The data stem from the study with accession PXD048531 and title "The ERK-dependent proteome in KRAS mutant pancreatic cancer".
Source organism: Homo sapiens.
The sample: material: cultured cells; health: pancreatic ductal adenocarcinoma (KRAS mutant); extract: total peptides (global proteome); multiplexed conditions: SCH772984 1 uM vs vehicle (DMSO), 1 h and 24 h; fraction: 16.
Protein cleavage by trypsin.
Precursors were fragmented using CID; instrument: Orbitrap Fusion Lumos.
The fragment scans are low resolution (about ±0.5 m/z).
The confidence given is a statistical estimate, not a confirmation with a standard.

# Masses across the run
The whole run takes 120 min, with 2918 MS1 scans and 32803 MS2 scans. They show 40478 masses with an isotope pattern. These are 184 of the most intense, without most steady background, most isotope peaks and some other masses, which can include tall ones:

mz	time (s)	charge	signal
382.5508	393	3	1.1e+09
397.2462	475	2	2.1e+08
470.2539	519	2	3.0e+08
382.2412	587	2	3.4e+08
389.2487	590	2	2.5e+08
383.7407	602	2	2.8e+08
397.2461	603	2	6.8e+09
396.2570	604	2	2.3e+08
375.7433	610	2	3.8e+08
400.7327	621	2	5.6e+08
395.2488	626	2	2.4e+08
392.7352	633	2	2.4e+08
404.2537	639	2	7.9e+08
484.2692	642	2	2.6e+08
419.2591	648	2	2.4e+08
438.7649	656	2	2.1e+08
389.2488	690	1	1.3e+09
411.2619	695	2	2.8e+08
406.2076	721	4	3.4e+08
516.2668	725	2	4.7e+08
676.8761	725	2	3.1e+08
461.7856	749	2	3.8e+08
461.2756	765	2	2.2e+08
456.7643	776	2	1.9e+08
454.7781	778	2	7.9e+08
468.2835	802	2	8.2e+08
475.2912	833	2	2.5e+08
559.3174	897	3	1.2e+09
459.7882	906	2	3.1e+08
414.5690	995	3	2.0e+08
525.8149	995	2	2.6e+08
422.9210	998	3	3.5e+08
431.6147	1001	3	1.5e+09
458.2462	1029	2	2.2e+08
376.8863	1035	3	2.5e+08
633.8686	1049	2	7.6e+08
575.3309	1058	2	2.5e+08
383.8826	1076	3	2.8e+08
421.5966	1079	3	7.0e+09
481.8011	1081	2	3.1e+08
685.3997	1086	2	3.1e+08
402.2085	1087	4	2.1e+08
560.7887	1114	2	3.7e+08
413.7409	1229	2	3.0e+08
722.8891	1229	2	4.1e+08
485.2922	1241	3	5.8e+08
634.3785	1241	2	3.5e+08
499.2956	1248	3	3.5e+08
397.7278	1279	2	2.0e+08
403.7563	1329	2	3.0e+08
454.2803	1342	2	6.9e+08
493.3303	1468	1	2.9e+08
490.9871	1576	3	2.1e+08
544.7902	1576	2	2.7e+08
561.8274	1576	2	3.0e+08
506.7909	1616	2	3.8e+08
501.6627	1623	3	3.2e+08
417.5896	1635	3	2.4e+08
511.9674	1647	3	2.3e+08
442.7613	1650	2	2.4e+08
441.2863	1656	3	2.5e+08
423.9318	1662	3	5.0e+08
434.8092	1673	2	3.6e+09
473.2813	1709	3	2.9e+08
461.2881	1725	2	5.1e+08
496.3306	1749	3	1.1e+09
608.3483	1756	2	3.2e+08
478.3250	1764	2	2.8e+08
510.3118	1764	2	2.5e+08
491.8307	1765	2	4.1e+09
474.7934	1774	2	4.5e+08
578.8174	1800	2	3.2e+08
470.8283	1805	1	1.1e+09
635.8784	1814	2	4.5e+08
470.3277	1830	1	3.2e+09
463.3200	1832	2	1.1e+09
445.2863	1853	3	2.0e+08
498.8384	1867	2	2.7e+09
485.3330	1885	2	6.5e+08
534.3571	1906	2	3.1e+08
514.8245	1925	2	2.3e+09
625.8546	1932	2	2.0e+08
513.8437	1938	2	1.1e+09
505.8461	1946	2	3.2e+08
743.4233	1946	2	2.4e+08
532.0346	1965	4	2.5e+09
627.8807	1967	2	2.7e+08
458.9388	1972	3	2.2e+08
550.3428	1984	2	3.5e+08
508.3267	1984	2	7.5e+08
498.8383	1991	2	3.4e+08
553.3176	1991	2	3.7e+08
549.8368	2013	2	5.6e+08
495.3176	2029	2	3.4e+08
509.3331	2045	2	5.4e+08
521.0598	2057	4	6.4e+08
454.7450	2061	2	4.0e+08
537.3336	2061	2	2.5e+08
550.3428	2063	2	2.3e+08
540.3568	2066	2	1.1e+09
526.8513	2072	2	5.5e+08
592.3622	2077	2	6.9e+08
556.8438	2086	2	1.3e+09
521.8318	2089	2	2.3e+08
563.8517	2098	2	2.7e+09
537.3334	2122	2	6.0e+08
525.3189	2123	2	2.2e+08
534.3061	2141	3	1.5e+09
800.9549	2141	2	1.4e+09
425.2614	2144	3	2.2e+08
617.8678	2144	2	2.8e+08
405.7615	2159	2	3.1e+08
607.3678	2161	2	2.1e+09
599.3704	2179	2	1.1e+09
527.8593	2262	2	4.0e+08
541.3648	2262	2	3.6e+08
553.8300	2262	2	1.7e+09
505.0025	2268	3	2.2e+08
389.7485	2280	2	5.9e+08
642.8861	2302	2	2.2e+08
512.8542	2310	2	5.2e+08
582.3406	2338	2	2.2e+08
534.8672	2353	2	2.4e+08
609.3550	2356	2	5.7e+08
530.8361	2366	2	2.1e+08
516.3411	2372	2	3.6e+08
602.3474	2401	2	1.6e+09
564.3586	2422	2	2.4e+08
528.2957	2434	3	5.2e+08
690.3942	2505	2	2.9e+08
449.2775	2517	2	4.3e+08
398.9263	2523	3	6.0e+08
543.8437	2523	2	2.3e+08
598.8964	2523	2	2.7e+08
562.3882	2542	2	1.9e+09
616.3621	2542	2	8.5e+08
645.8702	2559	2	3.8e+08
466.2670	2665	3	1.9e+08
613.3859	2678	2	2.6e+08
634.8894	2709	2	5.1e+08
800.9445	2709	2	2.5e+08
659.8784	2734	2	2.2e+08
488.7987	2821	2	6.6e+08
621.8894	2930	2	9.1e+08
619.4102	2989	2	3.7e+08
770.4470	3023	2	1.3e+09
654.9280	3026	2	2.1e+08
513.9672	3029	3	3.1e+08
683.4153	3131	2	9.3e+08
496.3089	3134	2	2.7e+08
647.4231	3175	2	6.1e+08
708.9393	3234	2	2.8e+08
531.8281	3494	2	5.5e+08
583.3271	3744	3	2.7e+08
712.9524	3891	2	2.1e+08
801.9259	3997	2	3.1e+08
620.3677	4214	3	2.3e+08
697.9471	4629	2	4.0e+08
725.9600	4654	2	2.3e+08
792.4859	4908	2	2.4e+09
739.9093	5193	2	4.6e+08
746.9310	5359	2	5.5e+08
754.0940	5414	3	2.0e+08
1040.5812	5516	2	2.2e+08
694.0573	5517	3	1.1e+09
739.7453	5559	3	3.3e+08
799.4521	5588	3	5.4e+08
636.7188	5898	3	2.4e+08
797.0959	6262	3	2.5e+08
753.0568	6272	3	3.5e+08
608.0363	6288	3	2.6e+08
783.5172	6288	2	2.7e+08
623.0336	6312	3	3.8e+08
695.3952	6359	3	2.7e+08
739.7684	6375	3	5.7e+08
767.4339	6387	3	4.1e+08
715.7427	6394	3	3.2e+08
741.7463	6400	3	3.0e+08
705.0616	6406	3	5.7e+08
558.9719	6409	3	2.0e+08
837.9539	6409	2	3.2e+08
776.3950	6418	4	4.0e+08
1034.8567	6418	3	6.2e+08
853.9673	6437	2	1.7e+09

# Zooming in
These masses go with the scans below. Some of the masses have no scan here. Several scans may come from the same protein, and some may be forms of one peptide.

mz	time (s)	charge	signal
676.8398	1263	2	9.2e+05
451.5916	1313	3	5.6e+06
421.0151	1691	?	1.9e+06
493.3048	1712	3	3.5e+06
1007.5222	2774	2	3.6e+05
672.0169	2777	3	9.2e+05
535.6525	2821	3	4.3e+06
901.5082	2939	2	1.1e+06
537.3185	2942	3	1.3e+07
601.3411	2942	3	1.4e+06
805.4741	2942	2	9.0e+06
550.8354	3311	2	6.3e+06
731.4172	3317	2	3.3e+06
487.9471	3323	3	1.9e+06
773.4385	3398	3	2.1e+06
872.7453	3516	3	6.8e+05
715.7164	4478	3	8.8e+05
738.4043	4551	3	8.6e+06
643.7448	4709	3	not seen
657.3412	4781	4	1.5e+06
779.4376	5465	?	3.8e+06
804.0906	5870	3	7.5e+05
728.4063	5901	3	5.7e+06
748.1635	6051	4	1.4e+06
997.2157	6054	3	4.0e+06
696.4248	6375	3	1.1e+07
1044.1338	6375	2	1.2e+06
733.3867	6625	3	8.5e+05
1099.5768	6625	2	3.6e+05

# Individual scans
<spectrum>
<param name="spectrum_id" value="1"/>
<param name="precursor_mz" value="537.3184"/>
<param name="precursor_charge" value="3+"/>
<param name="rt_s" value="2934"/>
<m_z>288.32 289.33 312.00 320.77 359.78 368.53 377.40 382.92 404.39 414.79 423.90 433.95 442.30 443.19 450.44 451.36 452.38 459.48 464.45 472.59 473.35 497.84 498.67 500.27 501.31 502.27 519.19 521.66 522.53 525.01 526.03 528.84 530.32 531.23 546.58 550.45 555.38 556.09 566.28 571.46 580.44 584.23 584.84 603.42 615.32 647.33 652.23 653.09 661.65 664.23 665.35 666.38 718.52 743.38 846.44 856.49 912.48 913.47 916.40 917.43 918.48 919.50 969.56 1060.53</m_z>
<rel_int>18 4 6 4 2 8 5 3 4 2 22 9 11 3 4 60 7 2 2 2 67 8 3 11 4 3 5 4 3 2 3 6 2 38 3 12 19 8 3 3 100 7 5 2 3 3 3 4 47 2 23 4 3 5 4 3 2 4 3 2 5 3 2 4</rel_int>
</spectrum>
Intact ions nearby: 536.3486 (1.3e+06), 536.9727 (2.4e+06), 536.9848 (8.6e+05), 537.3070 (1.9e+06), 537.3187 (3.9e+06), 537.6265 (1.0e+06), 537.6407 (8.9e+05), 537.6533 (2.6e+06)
Fragment assignments: y1 +K(tmtpro) 451.36; y2 +V 550.45; y3 +D 665.35; y4^2 +V 382.92; b1 +(tmtpro)-V 404.39; b3 +QA 603.42; b4 +D 718.52; b5 +Q 846.44; b5^2 423.90; b6^2 +V 473.35; b7 +D 1060.53; b8^2 +V 580.44; y1 iso1 452.38; y3 iso1 666.38
Proposed sequence: (tmtpro)-VQADQVDVK(tmtpro)
Chance of being right: 99%

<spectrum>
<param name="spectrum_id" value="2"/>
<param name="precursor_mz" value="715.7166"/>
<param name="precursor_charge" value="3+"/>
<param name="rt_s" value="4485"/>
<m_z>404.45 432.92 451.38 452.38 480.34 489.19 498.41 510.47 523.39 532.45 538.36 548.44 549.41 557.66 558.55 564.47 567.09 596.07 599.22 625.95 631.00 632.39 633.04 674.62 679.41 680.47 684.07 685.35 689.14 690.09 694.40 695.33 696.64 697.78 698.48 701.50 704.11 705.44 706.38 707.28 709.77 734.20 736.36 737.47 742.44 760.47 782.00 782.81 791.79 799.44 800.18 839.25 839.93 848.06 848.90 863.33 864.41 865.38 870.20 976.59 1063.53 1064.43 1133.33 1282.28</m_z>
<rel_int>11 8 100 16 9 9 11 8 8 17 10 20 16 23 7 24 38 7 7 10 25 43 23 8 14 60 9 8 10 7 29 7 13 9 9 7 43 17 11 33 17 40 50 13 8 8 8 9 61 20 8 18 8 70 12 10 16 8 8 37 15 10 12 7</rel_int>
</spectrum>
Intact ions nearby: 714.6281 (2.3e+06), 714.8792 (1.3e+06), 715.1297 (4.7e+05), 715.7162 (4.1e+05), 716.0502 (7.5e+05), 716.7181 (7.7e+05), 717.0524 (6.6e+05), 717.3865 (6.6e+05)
Fragment assignments: y1 +K(tmtpro) 451.38; y2 +L 564.47; y3 +D 679.41; y4 +G 736.36; y5^2 +Q 432.92; y6^2 +M 498.41; y10^2 685.35; b1 +(tmtpro)-V 404.45; b7 976.59; b8 +S 1063.53; b8^2 532.45; b12^2 734.20; b13^2 +D 791.79; b14^2 +L 848.06; b4-H2O 701.50; b8-H2O^2 523.39; b9-H2O^2 567.09; b10-H2O^2 632.39; p-H2O^3 709.77; y1 iso1 452.38; y4 iso1 737.47; b8 iso1 1064.43
Proposed sequence: (tmtpro)-VEADGSLSSMQGDLK(tmtpro)
Chance of being right: 99%

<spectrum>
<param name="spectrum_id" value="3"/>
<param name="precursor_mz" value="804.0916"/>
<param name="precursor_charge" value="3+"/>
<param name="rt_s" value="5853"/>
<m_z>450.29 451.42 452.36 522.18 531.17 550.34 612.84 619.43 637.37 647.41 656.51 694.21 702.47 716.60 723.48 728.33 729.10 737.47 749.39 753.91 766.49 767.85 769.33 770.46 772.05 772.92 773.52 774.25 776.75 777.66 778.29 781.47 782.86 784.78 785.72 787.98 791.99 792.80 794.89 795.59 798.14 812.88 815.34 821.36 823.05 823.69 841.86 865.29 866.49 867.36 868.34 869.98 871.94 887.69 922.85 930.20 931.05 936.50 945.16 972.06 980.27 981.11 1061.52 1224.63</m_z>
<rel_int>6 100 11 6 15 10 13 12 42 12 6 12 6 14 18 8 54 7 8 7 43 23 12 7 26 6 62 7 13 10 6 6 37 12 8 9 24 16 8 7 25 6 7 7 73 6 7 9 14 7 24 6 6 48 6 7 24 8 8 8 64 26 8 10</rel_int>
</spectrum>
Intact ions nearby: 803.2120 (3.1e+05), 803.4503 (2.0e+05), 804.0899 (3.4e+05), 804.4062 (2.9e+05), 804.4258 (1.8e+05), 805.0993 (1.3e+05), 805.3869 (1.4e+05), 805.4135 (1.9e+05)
Fragment assignments: y1 +K(tmtpro) 451.42; y3 +N(deam)A 637.37; y4 +E 766.49; y5 +V 865.29; y6 +A 936.50; y7^2 +Y 550.34; b7 1061.52; b8 +Y 1224.63; b8^2 612.84; b9^2 +S 656.51; b11^2 +YA 773.52; b12^2 +V 823.05; b13^2 +E 887.69; b14^2 +N(deam) 945.16; b15^2 +A 980.27; y3-H2O 619.43; y4-NH3 749.39; b9-H2O^2 647.41; b10-H2O^2 729.10; p-H2O^3 798.14; y1 iso1 452.36
Proposed sequence: (tmtpro)-DLTLDQAYSYAVEN(deam)AK(tmtpro)
Chance of being right: 98%

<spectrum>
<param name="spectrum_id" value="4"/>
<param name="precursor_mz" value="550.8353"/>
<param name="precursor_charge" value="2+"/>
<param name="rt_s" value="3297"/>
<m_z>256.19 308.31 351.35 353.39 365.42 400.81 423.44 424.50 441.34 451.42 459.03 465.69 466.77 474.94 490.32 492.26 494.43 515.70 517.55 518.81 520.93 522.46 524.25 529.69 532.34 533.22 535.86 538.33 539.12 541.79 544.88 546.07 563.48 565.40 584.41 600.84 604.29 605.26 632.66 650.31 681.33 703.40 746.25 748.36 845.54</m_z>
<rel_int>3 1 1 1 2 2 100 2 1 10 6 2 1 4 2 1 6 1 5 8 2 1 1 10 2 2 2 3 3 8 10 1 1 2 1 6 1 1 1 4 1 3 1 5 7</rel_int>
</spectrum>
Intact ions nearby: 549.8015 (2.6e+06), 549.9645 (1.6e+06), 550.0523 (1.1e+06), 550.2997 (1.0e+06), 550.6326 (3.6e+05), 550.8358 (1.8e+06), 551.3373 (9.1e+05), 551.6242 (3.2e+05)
Fragment assignments: y1 +K(tmtpro) 451.42; y2 +S 538.33; y4 +PL 748.36; y5 +P 845.54; y5^2 423.44; y6^2 +A 459.03; y7^2 +A 494.43; b3 +(ac)-AAA 256.19; b7 650.31; p-H2O^2 541.79
Proposed sequence: (ac)-AAAPPLSK(tmtpro)
Chance of being right: 99%

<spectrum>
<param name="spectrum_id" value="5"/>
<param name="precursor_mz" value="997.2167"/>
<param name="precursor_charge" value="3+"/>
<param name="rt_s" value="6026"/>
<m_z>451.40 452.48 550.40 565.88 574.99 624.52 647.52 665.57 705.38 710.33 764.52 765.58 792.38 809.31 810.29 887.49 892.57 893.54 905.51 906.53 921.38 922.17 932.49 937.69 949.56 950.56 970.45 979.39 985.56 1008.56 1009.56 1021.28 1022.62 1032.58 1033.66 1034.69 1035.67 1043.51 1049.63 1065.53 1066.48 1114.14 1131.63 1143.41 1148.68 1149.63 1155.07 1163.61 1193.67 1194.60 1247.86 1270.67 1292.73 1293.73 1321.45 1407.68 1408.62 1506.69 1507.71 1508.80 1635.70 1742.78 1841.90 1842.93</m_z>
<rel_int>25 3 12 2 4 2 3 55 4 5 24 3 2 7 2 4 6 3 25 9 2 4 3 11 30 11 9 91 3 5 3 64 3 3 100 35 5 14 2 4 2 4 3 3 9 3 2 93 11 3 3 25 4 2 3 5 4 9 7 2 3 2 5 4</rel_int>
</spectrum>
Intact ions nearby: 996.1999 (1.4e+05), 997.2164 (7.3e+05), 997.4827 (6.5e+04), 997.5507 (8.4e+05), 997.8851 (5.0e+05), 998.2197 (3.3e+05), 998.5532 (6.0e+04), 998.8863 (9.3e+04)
Fragment assignments: y1 +K(tmtpro) 451.40; y2 +V 550.40; y3 +D 665.57; y4 +V 764.52; y5 +Q 892.57; y6 +G 949.56; y8 +QA 1148.68; y8^2 574.99; y9 +V 1247.86; y9^2 624.52; y16^2 979.39; y17^2 +Q 1043.51; y19^2 +SI 1143.41; b4 705.38; b5 +S 792.38; b6 +I 905.51; b7 +Q 1033.66; b16^2 985.56; b17^2 +A 1021.28; b18^2 +G 1049.63; b20^2 +QV 1163.61; y3-H2O 647.52; y6-NH3 932.49; y8-NH3 1131.63; b6-H2O 887.49; y16-NH3^2 or y16-H2O^2 970.45; y1 iso1 452.48; y4 iso1 765.58; y5 iso1 893.54; b6 iso1 906.53; y6 iso1 950.56; b7 iso1 1034.69; y8 iso1 1149.63
Proposed sequence: (tmtpro)-ATDLSIQPPSADLEVQAGQVDVK(tmtpro)
Chance of being right: 99%

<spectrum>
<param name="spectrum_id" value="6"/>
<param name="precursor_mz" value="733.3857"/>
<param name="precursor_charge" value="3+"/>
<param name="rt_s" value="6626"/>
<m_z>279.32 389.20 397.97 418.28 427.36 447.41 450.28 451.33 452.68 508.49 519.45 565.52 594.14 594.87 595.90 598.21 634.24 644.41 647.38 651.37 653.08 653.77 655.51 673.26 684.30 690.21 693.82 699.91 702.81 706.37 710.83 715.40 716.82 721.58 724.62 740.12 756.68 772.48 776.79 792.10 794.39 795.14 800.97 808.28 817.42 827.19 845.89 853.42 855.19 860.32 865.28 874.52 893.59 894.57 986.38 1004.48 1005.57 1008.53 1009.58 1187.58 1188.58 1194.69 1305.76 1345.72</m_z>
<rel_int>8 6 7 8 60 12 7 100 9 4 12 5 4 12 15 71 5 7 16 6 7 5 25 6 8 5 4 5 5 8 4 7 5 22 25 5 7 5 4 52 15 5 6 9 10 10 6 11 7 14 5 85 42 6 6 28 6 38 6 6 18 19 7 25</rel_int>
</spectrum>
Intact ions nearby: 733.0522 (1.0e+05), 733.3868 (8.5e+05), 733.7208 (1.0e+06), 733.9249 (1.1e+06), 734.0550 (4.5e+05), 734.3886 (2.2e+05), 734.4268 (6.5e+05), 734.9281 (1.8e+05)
Fragment assignments: y1 +K(tmtpro) 451.33; y3 +GF 655.51; y5 +PT 853.42; y5^2 427.36; y6 +C(triox) 1004.48; y7^2 +W 595.90; y8 +D 1305.76; y9^2 +V 702.81; b2 +(tmtpro)-TI 519.45; b3 +Q 647.38; b4 +F 794.39; b5 +V 893.59; b5^2 447.41; b6 +D 1008.53; b7 +W 1194.69; b8 +C(triox) 1345.72; b8^2 673.26; b10^2 +PT 772.48; b11^2 +G 800.97; b12^2 +F 874.52; b11-H2O^2 792.10; y2 or b7^2 598.21; b5 iso1 894.57; y6 iso1 1005.57; b6 iso1 1009.58
Proposed sequence: (tmtpro)-TIQFVDWC(triox)PTGFK(tmtpro)
Chance of being right: 90%

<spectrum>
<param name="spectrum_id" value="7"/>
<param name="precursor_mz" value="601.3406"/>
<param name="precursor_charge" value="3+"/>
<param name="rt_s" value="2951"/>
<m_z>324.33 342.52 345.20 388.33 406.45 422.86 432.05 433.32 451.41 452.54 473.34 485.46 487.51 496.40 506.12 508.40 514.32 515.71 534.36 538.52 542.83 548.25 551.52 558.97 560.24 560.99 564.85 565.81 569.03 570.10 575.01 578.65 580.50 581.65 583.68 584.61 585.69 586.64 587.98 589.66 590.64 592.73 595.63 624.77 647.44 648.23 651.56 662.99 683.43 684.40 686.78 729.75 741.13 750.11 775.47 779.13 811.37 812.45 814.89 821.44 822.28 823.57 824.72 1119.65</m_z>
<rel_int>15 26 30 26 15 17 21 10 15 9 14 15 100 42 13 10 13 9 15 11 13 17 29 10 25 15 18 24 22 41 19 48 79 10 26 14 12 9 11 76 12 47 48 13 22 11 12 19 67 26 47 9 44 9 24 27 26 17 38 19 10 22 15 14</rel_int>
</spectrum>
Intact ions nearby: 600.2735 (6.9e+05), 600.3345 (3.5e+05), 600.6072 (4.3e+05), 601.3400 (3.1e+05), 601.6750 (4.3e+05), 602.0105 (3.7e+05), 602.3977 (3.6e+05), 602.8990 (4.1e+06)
Fragment assignments: y3 +VAR 345.20; y4 +Q 473.34; y6 +PL 683.43; y6^2 342.52; y7 +Q 811.37; y7^2 406.45; y9^2 +SE 514.32; y10^2 +Q 578.65; b1 +(tmtpro)-Q 433.32; b2 +T 534.36; b3 +L 647.44; b4 +Q 775.47; b6^2 +SE 496.40; b7 +Q 1119.65; b7^2 560.24; b11^2 779.13; b12^2 +A 814.89; b6-H2O^2 487.51; p-H2O^3 595.63; y6 iso1 684.40; y7 iso1 812.45
Proposed sequence: (tmtpro)-QTLQSEQPLQVAR
Chance of being right: 99%

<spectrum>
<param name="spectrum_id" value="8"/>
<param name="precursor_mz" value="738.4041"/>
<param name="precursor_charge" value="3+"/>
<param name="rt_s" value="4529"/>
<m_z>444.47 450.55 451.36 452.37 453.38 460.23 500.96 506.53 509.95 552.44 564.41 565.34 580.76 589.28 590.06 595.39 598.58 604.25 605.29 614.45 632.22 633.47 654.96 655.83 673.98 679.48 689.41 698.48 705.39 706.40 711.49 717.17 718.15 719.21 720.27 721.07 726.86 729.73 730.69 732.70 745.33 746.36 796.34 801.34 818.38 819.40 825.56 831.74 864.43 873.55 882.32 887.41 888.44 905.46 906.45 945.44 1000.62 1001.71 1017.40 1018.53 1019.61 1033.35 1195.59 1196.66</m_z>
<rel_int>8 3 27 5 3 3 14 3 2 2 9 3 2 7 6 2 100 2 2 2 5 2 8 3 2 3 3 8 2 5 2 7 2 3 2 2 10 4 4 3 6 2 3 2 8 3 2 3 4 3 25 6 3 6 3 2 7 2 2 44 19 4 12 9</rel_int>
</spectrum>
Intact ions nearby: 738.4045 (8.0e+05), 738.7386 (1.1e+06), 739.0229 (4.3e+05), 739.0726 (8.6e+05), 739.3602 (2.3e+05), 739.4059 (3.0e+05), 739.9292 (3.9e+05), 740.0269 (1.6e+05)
Fragment assignments: y1 +K(tmtpro) 451.36; y2 +L 564.41; y3 +D 679.48; y5 +QG 864.43; y8 +PSM(ox) 1195.59; y8^2 598.58; y9^2 +L 654.96; y10^2 +S 698.48; b5 818.38; b7 +SL 1018.53; b14^2 882.32; b6-H2O 887.41; b7-H2O^2 500.96; y1 iso1 452.37; y2 iso1 565.34; b5 iso1 819.40; b6-H2O iso1 888.44; b7 iso1 1019.61; y8 iso1 1196.66
Proposed sequence: (tmtpro)-VEADVSLPSM(ox)QGDLK(tmtpro)
Chance of being right: 99%

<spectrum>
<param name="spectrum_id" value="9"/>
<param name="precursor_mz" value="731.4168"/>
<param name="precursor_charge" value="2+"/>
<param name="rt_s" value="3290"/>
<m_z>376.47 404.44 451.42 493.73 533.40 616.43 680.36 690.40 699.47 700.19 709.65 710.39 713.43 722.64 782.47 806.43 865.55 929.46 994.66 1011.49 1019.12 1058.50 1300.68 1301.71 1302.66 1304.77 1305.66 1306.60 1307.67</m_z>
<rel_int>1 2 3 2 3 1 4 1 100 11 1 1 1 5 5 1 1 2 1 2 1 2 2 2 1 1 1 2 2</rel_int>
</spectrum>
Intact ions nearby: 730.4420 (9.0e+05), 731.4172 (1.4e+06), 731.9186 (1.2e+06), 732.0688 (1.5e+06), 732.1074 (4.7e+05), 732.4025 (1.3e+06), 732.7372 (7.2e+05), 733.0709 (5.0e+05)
Fragment assignments: y1 +K(tmtpro) 451.42; y4 +PSF 782.47; y6 +EM(ox) 1058.50; b1 +(tmtpro)-V 404.44; b2 +E 533.40; b3 +M(ox) 680.36; b6 +PSF 1011.49; p-H2O^2 722.64
Proposed sequence: (tmtpro)-VEM(ox)PSFK(tmtpro)
Chance of being right: 90%

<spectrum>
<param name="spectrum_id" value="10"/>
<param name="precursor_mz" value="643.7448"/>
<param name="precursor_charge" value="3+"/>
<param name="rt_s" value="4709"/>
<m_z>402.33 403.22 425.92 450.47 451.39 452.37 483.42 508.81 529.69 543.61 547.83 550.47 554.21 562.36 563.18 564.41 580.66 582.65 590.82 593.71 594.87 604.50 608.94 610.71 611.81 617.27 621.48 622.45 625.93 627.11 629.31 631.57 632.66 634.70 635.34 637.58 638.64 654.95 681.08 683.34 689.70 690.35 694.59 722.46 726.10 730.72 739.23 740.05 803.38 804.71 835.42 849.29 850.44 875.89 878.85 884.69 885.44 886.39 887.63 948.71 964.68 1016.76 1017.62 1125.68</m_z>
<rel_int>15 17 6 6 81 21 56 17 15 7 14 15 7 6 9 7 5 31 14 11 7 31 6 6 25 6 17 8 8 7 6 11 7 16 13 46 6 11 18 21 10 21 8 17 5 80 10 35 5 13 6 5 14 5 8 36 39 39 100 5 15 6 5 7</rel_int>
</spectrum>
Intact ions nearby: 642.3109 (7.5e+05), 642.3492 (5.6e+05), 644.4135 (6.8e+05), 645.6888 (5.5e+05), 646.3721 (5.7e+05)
Fragment assignments: y1 +K(tmtpro) 451.39; y3 +GI 621.48; y4 +T 722.46; y6 +EL 964.68; b2^2 +(tmtpro)-K(tmtpro)I 425.92; b4^2 +N(deam)E 547.83; b5^2 +L 604.50; b6^2 +T 654.95; b7^2 +G 683.34; b8^2 +I 740.05; b3-NH3 948.71; y1 iso1 452.37; y3 iso1 622.45
Proposed sequence: (tmtpro)-K(tmtpro)IN(deam)ELTGIK(tmtpro)
Chance of being right: 98%

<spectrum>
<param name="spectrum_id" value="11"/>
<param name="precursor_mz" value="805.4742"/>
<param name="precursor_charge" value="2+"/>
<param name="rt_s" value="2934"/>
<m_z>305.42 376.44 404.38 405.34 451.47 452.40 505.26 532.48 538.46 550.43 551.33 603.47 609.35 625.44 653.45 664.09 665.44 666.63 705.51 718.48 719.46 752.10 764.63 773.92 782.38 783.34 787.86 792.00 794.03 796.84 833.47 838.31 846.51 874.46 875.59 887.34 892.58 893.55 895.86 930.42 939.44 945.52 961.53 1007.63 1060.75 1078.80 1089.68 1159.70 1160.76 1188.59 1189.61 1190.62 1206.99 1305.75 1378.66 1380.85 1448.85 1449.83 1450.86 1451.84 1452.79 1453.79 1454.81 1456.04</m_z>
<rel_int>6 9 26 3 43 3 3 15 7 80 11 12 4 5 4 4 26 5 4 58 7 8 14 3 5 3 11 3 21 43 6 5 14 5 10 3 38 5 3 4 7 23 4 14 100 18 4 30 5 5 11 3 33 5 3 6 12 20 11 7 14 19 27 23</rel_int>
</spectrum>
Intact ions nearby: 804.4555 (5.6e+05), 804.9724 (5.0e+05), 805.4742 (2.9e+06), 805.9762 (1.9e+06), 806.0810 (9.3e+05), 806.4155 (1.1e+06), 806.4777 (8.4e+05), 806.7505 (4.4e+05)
The same neutral mass as scan 1, at another charge and at about the same time. The peaks in common include scan 1's b1, b3, b4, b5, b7, y1, y2 and y3.
Fragment assignments: y1 +K(tmtpro) 451.47; y2 +V 550.43; y3 +D 665.44; y4 +V 764.63; y5 +Q 892.58; y6 +D 1007.63; y7 +A 1078.80; y8 +Q 1206.99; b1 +(tmtpro)-V 404.38; b3 +QA 603.47; b4 +D 718.48; b5 +Q 846.51; b6 +V 945.52; b7 +D 1060.75; b8 +V 1159.70; y5-NH3 875.59; y8-NH3 1189.61; a1 376.44; b2 or y2-H2O 532.48; p-H2O^2 796.84; b1 iso1 405.34; y1 iso1 452.40; y2 iso1 551.33; y3 iso1 666.63; b4 iso1 719.46; y5 iso1 893.55; b8 iso1 1160.76; y8-NH3 iso1 1190.62
Proposed sequence: (tmtpro)-VQADQVDVK(tmtpro)
Chance of being right: 99%

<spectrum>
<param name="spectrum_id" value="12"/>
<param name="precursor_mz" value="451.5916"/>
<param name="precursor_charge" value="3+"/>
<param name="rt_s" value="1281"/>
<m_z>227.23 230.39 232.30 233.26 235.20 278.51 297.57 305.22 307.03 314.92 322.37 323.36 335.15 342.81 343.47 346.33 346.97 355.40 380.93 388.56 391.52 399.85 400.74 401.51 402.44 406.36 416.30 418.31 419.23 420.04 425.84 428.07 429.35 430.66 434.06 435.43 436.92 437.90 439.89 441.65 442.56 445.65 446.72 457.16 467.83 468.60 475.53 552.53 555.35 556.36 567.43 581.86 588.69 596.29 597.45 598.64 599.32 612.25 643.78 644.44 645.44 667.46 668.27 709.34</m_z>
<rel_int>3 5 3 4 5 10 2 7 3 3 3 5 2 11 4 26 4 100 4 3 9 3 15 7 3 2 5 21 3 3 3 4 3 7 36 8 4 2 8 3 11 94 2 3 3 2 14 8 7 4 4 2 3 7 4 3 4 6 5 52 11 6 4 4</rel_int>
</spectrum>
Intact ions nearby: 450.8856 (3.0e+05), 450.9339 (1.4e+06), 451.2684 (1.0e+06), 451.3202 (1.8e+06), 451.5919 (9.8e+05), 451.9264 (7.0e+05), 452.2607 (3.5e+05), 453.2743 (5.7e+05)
Fragment assignments: y4 475.53; y5 +H 612.25; y6 +P 709.34; y6^2 355.40; b1 +(tmtpro)-I 418.31; b3 +PE 644.44; b5^2 +PH 439.89; y6-H2O^2 346.33; p-H2O^3 445.65; b1 iso1 419.23; b3 iso1 645.44
Proposed sequence: (tmtpro)-IPEPHTQAR
Chance of being right: 85%

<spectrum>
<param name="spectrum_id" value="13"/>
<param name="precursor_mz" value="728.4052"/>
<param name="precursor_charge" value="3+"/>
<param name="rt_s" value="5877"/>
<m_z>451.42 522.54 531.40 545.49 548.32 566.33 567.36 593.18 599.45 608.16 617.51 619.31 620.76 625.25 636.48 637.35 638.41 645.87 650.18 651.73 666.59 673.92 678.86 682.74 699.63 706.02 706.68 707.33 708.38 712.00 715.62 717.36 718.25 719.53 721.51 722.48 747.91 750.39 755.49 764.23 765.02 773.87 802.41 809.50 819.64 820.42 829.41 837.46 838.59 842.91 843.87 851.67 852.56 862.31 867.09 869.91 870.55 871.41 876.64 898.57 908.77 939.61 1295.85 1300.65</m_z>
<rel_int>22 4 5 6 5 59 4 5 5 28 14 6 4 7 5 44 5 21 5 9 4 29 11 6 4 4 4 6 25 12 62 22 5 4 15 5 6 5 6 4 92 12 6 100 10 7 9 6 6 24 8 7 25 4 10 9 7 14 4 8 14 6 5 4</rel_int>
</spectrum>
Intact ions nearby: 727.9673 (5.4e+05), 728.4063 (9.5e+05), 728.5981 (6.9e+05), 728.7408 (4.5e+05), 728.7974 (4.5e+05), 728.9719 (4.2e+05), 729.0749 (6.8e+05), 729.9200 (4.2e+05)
Fragment assignments: y1 +K(tmtpro) 451.42; y2 +D 566.33; y3 +A 637.35; y4 +L 750.39; y5 +S 837.46; b7^2 531.40; b11^2 717.36; b13^2 +LA 809.50; b14^2 +D 867.09; y2-H2O 548.32; y3-H2O 619.31; b11-H2O^2 708.38; b12-H2O^2 765.02; b9^2 or y9-H2O^2 617.51; b10^2 or y10-H2O^2 673.92; b5 or y5-H2O 819.64; y2 iso1 567.36; y3 iso1 638.41
Proposed sequence: (tmtpro)-LDSAQLEGDLSLADK(tmtpro)
Chance of being right: 99%

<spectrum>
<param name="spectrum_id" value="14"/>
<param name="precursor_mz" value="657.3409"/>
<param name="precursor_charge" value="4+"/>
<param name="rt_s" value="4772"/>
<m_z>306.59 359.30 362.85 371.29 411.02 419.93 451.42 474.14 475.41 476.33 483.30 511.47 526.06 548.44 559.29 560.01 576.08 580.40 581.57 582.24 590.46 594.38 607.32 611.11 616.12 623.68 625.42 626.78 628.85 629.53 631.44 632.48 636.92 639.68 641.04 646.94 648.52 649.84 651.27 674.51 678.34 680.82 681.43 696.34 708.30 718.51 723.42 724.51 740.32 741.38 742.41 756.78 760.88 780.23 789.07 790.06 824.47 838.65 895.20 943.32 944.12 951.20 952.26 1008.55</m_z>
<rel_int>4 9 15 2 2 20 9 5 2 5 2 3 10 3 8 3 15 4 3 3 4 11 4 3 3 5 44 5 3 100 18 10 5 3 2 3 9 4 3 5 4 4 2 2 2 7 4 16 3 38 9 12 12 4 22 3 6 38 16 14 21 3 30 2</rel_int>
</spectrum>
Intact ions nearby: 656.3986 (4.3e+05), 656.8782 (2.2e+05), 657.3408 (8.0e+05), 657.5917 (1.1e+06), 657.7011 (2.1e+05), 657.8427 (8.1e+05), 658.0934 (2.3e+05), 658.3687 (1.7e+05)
Fragment assignments: y3 +PSR 359.30; y6^2 +LHD 362.85; y11^2 631.44; y14^2 +ESV 789.07; y16^2 +IV 895.20; y17^3 +P 629.53; b3 +(tmtpro)-TST 594.38; b7^2 526.06; b15^2 952.26; b2-H2O 475.41; y6 or y13^2 724.51; b4 or y20^3 741.38; y15^2 or b5 838.65; b15-H2O^2 or y17^2 943.32
Proposed sequence: (tmtpro)-TSTFPIVESVVHEGDLHDPSR
Chance of being right: 99%

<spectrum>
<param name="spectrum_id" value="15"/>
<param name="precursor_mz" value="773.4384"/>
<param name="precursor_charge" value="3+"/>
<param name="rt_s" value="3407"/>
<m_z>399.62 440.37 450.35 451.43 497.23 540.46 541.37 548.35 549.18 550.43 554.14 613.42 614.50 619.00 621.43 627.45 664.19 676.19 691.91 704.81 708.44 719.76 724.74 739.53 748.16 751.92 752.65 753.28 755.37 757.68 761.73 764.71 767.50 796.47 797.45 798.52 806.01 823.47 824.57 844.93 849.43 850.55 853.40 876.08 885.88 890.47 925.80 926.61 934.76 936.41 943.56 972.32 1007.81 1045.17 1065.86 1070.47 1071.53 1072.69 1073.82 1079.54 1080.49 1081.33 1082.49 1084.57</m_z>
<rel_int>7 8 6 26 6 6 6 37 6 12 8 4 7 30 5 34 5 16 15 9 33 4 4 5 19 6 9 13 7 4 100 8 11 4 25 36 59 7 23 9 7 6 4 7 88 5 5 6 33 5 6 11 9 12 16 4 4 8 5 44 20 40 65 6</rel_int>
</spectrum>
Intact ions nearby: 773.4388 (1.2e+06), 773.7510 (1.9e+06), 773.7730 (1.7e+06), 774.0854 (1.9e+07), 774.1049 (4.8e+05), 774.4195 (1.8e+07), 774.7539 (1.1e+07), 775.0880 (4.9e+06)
Fragment assignments: y1 +K(tmtpro) 451.43; y2 +V 550.43; y3 +A 621.43; y4 +S 708.44; y5 +D 823.47; y7 +EI 1065.86; y11^2 885.88; y12^2 +N(deam) 943.56; y13^2 +G 972.32; b3 +(tmtpro)-AGN(deam) 548.35; b7^2 627.45; b8^2 +E 691.91; b10^2 +ID 806.01; b11^2 +S 849.43; b13^2 +AV 934.76; p-H2O^3 767.50; b3 iso1 549.18
Proposed sequence: (tmtpro)-AGN(deam)ASK(tmtpro)DEIDSAVK(tmtpro)
Chance of being right: 98%

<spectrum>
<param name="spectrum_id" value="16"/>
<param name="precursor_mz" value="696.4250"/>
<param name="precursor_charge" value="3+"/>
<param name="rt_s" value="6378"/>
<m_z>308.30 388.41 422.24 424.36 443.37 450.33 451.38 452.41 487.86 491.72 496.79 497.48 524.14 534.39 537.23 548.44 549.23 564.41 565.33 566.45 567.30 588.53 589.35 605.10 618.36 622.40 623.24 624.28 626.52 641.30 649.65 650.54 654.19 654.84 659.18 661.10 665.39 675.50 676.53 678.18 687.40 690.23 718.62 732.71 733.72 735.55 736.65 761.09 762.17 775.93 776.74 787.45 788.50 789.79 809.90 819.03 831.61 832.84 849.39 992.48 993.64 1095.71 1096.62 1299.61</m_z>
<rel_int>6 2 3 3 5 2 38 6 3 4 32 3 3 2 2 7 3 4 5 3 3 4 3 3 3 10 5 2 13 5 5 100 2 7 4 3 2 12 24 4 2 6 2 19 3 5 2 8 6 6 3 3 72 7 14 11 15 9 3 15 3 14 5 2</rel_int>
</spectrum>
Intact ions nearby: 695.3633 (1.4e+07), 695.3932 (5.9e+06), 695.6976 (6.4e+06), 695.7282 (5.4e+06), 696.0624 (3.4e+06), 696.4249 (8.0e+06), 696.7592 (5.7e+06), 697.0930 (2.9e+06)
Fragment assignments: y1 +K(tmtpro) 451.38; y2 +I 564.41; y6 992.48; y6^2 496.79; y9 +PPL 1299.61; y9^2 650.54; y11^2 +GL 735.55; b3 +(tmtpro)-SIL 618.36; b4 +G 675.50; b5 +L 788.50; b8 +PPL 1095.71; b8^2 548.44; b13^2 819.03; b13-H2O^2 809.90; y1 iso1 452.41; y6 iso1 993.64; b8 iso1 1096.62
Proposed sequence: (tmtpro)-SILGLPPLPEDSIK(tmtpro)
Chance of being right: 90%

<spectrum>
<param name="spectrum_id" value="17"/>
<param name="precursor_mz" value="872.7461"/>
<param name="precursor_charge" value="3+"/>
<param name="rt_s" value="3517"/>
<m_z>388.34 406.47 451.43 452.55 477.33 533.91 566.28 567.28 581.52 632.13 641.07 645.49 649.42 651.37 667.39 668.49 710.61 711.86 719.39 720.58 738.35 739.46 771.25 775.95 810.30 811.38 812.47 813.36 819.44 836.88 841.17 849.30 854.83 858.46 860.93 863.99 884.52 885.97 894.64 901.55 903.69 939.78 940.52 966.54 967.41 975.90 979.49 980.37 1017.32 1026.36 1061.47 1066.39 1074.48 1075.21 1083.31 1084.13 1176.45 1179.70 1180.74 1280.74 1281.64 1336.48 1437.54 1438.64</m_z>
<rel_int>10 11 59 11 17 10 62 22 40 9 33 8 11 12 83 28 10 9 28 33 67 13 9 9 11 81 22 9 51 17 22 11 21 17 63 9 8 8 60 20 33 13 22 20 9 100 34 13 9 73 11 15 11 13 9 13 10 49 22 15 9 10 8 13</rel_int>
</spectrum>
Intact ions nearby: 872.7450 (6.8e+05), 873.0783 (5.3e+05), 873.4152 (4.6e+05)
Fragment assignments: y1 +K(tmtpro) 451.43; y2 +D 566.28; y3 +T 667.39; y4 +A 738.35; y5 +Y 901.55; y6 +C(cam) 1061.47; y7 +D 1176.45; y8 +C(cam) 1336.48; y9 +T 1437.54; y9^2 719.39; y10^2 +L 775.95; y11^2 +S 819.44; y12^2 +A 854.83; y13^2 +P 903.69; b2 +(tmtpro)-TA 477.33; b4 +SS 651.37; b5 +C(cam) 811.38; b7 +PA 979.49; b8 +S 1066.39; b9 +L 1179.70; b10 +T 1280.74; b10^2 641.07; b13^2 +C(cam)DC(cam) 858.46; b14^2 +Y 939.78; b15^2 +A 975.90; b16^2 +T 1026.36; b17^2 +D 1083.31; y3-H2O 649.42; y5-NH3 884.52; b9-H2O^2 581.52; b11-H2O^2 711.86; b15-H2O^2 966.54; b17-H2O^2 1074.48; y1 iso1 452.55; y2 iso1 567.28; y3 iso1 668.49; y4 iso1 739.46; b5 iso1 812.47; b7 iso1 980.37; b9 iso1 1180.74; b10 iso1 1281.64
Proposed sequence: (tmtpro)-TASSC(cam)PASLTC(cam)DC(cam)YATDK(tmtpro)
Chance of being right: 99%

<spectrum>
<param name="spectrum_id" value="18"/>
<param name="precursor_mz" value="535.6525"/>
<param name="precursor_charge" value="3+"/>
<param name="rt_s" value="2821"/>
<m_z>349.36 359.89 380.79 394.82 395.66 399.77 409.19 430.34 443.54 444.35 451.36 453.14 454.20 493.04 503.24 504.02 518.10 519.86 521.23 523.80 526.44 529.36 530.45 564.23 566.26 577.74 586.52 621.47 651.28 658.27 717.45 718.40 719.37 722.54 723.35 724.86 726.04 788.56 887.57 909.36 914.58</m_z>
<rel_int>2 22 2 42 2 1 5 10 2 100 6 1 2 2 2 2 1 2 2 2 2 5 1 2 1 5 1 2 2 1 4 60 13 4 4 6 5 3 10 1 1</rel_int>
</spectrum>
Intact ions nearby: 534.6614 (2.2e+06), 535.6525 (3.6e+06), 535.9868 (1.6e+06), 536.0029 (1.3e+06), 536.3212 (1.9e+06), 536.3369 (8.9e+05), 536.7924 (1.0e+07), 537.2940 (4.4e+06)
Fragment assignments: y1 +K(tmtpro) 451.36; y2 +L 564.23; y4 +PG 718.40; y4^2 359.89; y5^2 +V 409.19; b3 +(tmtpro)-SVC(cam) 651.28; b4 +H 788.56; b4^2 394.82; b5 +V 887.57; b5^2 444.35; b7^2 +PG 521.23; b8^2 +L 577.74; y4 iso1 719.37
Proposed sequence: (tmtpro)-SVC(cam)HVPGLK(tmtpro)
Chance of being right: 99%

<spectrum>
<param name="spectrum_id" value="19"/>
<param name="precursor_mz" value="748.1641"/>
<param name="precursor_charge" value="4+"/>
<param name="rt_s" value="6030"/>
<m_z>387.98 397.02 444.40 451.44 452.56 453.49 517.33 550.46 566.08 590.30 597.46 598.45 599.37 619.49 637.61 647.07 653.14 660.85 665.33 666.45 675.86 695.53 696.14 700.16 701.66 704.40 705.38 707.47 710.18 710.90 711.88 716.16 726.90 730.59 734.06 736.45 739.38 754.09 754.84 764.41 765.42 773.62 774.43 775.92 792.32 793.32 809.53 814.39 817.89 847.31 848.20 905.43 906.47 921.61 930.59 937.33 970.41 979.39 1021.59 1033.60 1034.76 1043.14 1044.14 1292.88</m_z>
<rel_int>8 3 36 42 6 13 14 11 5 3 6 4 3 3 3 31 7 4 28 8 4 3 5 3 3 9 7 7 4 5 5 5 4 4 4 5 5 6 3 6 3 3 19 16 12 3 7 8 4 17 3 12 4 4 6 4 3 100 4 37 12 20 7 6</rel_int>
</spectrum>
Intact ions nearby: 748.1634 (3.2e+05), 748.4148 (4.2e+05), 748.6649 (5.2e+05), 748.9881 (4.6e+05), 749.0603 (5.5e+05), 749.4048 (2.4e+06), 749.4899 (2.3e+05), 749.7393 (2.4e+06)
The same neutral mass as scan 5, at another charge and at about the same time. Shared peaks include scan 5's b6, b7, y1, y2, y3, y4, y16^2 and y17^2.
Fragment assignments: y1 +K(tmtpro) 451.44; y2 +V 550.46; y3 +D 665.33; y4 +V 764.41; y15^2 930.59; y16^2 +P 979.39; y17^2 +Q 1043.14; b5 792.32; b6 +I 905.43; b6^2 453.49; b7 +Q 1033.60; b7^2 517.33; b5-H2O 774.43; y1 iso1 452.56; y3 iso1 666.45; y4 iso1 765.42; b5 iso1 793.32; b6 iso1 906.47; b7 iso1 1034.76
Proposed sequence: (tmtpro)-ATDLSIQPPSADLEVQAGQVDVK(tmtpro)
Chance of being right: 90%

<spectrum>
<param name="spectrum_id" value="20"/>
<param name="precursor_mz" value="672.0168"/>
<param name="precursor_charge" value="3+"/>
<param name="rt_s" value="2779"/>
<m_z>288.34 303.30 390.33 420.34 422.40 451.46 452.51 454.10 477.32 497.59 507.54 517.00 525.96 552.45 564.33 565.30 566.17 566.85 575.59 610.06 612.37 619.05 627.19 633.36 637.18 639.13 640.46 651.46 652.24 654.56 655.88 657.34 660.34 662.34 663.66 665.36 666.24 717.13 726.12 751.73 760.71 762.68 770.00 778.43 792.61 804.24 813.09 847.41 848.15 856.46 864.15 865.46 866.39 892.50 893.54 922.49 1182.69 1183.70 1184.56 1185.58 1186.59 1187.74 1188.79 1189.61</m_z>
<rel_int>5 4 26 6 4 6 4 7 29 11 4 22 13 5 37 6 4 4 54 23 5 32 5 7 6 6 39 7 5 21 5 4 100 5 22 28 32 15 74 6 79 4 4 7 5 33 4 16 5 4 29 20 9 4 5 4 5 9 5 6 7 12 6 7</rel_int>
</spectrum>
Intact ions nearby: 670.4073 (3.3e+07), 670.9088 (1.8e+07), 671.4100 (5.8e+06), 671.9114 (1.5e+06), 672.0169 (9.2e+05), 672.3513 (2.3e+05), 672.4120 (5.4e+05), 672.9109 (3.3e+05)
Fragment assignments: y2 +QR 303.30; y3 +S 390.33; y4 +S 477.32; y5 +S 564.33; y6 +T 665.36; y7 +L 778.43; y8 +S 865.46; y12^2 612.37; b3 +(tmtpro)-SQI 633.36; b7^2 497.59; b8^2 +G 525.96; b9^2 +V 575.59; b10^2 +S 619.05; b12^2 +LT 726.12; b14^2 +SS 813.09; b15^2 +S 856.46; b8-H2O^2 517.00; b10-H2O^2 610.06; b12-H2O^2 717.13; b13-H2O^2 760.71; b14-H2O^2 804.24; b15-H2O^2 or y8-H2O 847.41; p-H2O^3 666.24; y5 iso1 565.30; y8 iso1 866.39
Proposed sequence: (tmtpro)-SQISADSGVSLTSSSQR
Chance of being right: 99%

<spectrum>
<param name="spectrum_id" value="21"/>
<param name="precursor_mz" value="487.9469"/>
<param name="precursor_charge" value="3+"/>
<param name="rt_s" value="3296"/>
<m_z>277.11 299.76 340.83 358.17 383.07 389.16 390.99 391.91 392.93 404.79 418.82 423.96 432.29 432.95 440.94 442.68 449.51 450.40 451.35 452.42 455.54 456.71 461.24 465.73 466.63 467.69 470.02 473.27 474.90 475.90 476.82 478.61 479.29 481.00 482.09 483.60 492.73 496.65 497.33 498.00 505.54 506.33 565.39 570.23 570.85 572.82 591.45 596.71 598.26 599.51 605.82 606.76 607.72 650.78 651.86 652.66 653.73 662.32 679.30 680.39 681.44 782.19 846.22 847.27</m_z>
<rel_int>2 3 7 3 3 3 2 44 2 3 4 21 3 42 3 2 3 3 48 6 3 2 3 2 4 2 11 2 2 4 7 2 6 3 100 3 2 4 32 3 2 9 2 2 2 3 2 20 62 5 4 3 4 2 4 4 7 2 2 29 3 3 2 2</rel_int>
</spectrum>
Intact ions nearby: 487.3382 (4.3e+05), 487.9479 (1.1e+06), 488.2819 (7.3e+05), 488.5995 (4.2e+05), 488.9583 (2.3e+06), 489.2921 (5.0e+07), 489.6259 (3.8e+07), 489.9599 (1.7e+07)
Fragment assignments: y1 +K(tmtpro) 451.35; y2 +F 598.26; y4^2 +PS 391.91; b3 +(tmtpro)-VEM(ox) 680.39; b5^2 +PS 432.95; b6^2 +F 506.33; b5-H2O^2 423.96; b6-H2O^2 497.33; p-H2O^3 482.09; y1 iso1 452.42; b3 iso1 681.44
Proposed sequence: (tmtpro)-VEM(ox)PSFK(tmtpro)
Chance of being right: 85%

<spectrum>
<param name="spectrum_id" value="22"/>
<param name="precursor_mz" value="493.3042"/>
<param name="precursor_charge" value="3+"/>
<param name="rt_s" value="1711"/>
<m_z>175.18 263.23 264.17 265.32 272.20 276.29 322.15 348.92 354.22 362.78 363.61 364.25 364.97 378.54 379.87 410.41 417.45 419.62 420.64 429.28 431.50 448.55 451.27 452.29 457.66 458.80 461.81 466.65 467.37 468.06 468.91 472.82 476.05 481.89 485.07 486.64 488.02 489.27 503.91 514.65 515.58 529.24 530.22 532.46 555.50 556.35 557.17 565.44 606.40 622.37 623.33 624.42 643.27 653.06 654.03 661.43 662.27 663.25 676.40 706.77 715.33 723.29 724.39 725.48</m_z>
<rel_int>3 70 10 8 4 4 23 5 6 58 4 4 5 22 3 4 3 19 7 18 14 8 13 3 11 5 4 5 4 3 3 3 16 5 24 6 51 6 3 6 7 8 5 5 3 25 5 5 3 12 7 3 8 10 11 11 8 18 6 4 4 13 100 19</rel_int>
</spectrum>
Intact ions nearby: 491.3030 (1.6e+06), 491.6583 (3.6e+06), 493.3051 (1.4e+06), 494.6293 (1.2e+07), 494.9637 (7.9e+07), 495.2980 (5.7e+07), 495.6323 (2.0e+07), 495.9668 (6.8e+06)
Fragment assignments: y1 +K(tmtpro) 451.27; y2 +N 565.44; y3 +G 622.37; y4 +T 723.29; b2 +(tmtpro)-SH 529.24; b4^2 +II 378.54; b6^2 +TG 457.66; a1 364.25; y1 iso1 452.29
Proposed sequence: (tmtpro)-SHIITGNK(tmtpro)
Chance of being right: 95%

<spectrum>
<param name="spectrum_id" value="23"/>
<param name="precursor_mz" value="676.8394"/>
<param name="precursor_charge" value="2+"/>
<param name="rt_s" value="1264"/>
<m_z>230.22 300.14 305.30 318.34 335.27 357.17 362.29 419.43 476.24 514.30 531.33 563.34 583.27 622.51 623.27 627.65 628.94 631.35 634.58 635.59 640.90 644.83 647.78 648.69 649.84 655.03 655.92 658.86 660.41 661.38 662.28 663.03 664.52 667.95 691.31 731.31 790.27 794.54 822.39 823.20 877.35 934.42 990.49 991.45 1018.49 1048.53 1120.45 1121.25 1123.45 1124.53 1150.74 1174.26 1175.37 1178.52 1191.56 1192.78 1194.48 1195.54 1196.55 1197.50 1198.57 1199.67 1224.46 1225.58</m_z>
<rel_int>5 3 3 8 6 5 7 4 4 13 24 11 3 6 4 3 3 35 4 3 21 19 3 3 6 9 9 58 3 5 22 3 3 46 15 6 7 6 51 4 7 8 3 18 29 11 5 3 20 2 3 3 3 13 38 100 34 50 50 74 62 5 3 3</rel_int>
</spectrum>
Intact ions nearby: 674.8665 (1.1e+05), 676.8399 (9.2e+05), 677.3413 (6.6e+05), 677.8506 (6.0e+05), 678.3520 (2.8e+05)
Fragment assignments: y2 +C(cam)R 335.27; y4 +PV 531.33; y5 +C(cam) 691.31; y6 +V 790.27; y7 +S 877.35; y8 +G 934.42; y9 +G 991.45; b1 +(tmtpro)-G 362.29; b3 +GG 476.24; b4 +S 563.34; b5 +V 662.28; b6 +C(cam) 822.39; b8 +PV 1018.49; b9 +C(cam) 1178.52; y4-NH3 514.30; a8 990.49; p-H2O^2 667.95; b6 iso1 823.20
Proposed sequence: (tmtpro)-GGGSVC(cam)PVC(cam)R
Chance of being right: 99%

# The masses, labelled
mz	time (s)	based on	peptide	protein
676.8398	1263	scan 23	(tmtpro)-GGGSVC(cam)PVC(cam)R	TRIM21
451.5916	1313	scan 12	(tmtpro)-IPEPHTQAR	AHNAK2
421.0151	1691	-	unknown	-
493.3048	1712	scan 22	(tmtpro)-SHIITGNK(tmtpro)	CDC7
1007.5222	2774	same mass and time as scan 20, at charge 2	(tmtpro)-SQISADSGVSLTSSSQR	MADD
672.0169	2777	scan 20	(tmtpro)-SQISADSGVSLTSSSQR	MADD
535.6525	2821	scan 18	(tmtpro)-SVC(cam)HVPGLK(tmtpro)	TRIM21
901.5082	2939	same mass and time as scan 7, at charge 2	(tmtpro)-QTLQSEQPLQVAR	PSMC2
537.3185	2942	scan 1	(tmtpro)-VQADQVDVK(tmtpro)	AHNAK2
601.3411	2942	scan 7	(tmtpro)-QTLQSEQPLQVAR	PSMC2
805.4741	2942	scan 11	(tmtpro)-VQADQVDVK(tmtpro)	AHNAK2
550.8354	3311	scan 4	(ac)-AAAPPLSK(tmtpro)	BUD13
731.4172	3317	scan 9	(tmtpro)-VEM(ox)PSFK(tmtpro)	AHNAK2
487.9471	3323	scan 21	(tmtpro)-VEM(ox)PSFK(tmtpro)	AHNAK2
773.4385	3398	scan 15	(tmtpro)-AGN(deam)ASK(tmtpro)DEIDSAVK(tmtpro)	WARS1
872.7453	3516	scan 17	(tmtpro)-TASSC(cam)PASLTC(cam)DC(cam)YATDK(tmtpro)	CDC7
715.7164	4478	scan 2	(tmtpro)-VEADGSLSSMQGDLK(tmtpro)	AHNAK2
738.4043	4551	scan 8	(tmtpro)-VEADVSLPSM(ox)QGDLK(tmtpro)	AHNAK2
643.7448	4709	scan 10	(tmtpro)-K(tmtpro)IN(deam)ELTGIK(tmtpro)	PSMC2
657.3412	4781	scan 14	(tmtpro)-TSTFPIVESVVHEGDLHDPSR	AHNAK2
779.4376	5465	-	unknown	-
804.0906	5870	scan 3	(tmtpro)-DLTLDQAYSYAVEN(deam)AK(tmtpro)	WARS1
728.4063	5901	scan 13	(tmtpro)-LDSAQLEGDLSLADK(tmtpro)	AHNAK2
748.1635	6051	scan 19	(tmtpro)-ATDLSIQPPSADLEVQAGQVDVK(tmtpro)	AHNAK2
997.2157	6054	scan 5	(tmtpro)-ATDLSIQPPSADLEVQAGQVDVK(tmtpro)	AHNAK2
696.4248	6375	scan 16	(tmtpro)-SILGLPPLPEDSIK(tmtpro)	STRIP1
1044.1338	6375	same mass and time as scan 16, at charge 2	(tmtpro)-SILGLPPLPEDSIK(tmtpro)	STRIP1
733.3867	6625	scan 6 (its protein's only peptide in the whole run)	(tmtpro)-TIQFVDWC(triox)PTGFK(tmtpro)	TUBA1A (or a close relative) (rests on one peptide)
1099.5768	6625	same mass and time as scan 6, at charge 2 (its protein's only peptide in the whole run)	(tmtpro)-TIQFVDWC(triox)PTGFK(tmtpro)	TUBA1A (or a close relative) (rests on one peptide)

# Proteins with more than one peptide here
- Scans 1, 2, 5, 8, 9, 11, 12, 13, 14, 19 and 21: 8 peptides of Protein AHNAK2 (AHNAK2, Q8IVF2). These scans cover residues 878-900, 919-925, 1057-1065, 1193-1207, 2513-2527, 3780-3794, 4662-4682 and 5525-5533 of its 5795 residues.
- Scans 3 and 15: 2 peptides of Tryptophan--tRNA ligase, cytoplasmic (WARS1, P23381). These scans cover residues 28-41 and 205-220 of its 471 residues.
- Scans 7 and 10: 2 peptides of 26S proteasome regulatory subunit 7 (PSMC2, P35998). These scans cover residues 58-66 and 85-97 of its 433 residues.
- Scans 17 and 22: 2 peptides of Cell division cycle 7-related protein kinase (CDC7, O00311). These scans cover residues 228-235 and 341-358 of its 574 residues.
- Scans 18 and 23: 2 peptides of E3 ubiquitin-protein ligase TRIM21 (TRIM21, P19474). These scans cover residues 46-55 and 271-279 of its 475 residues.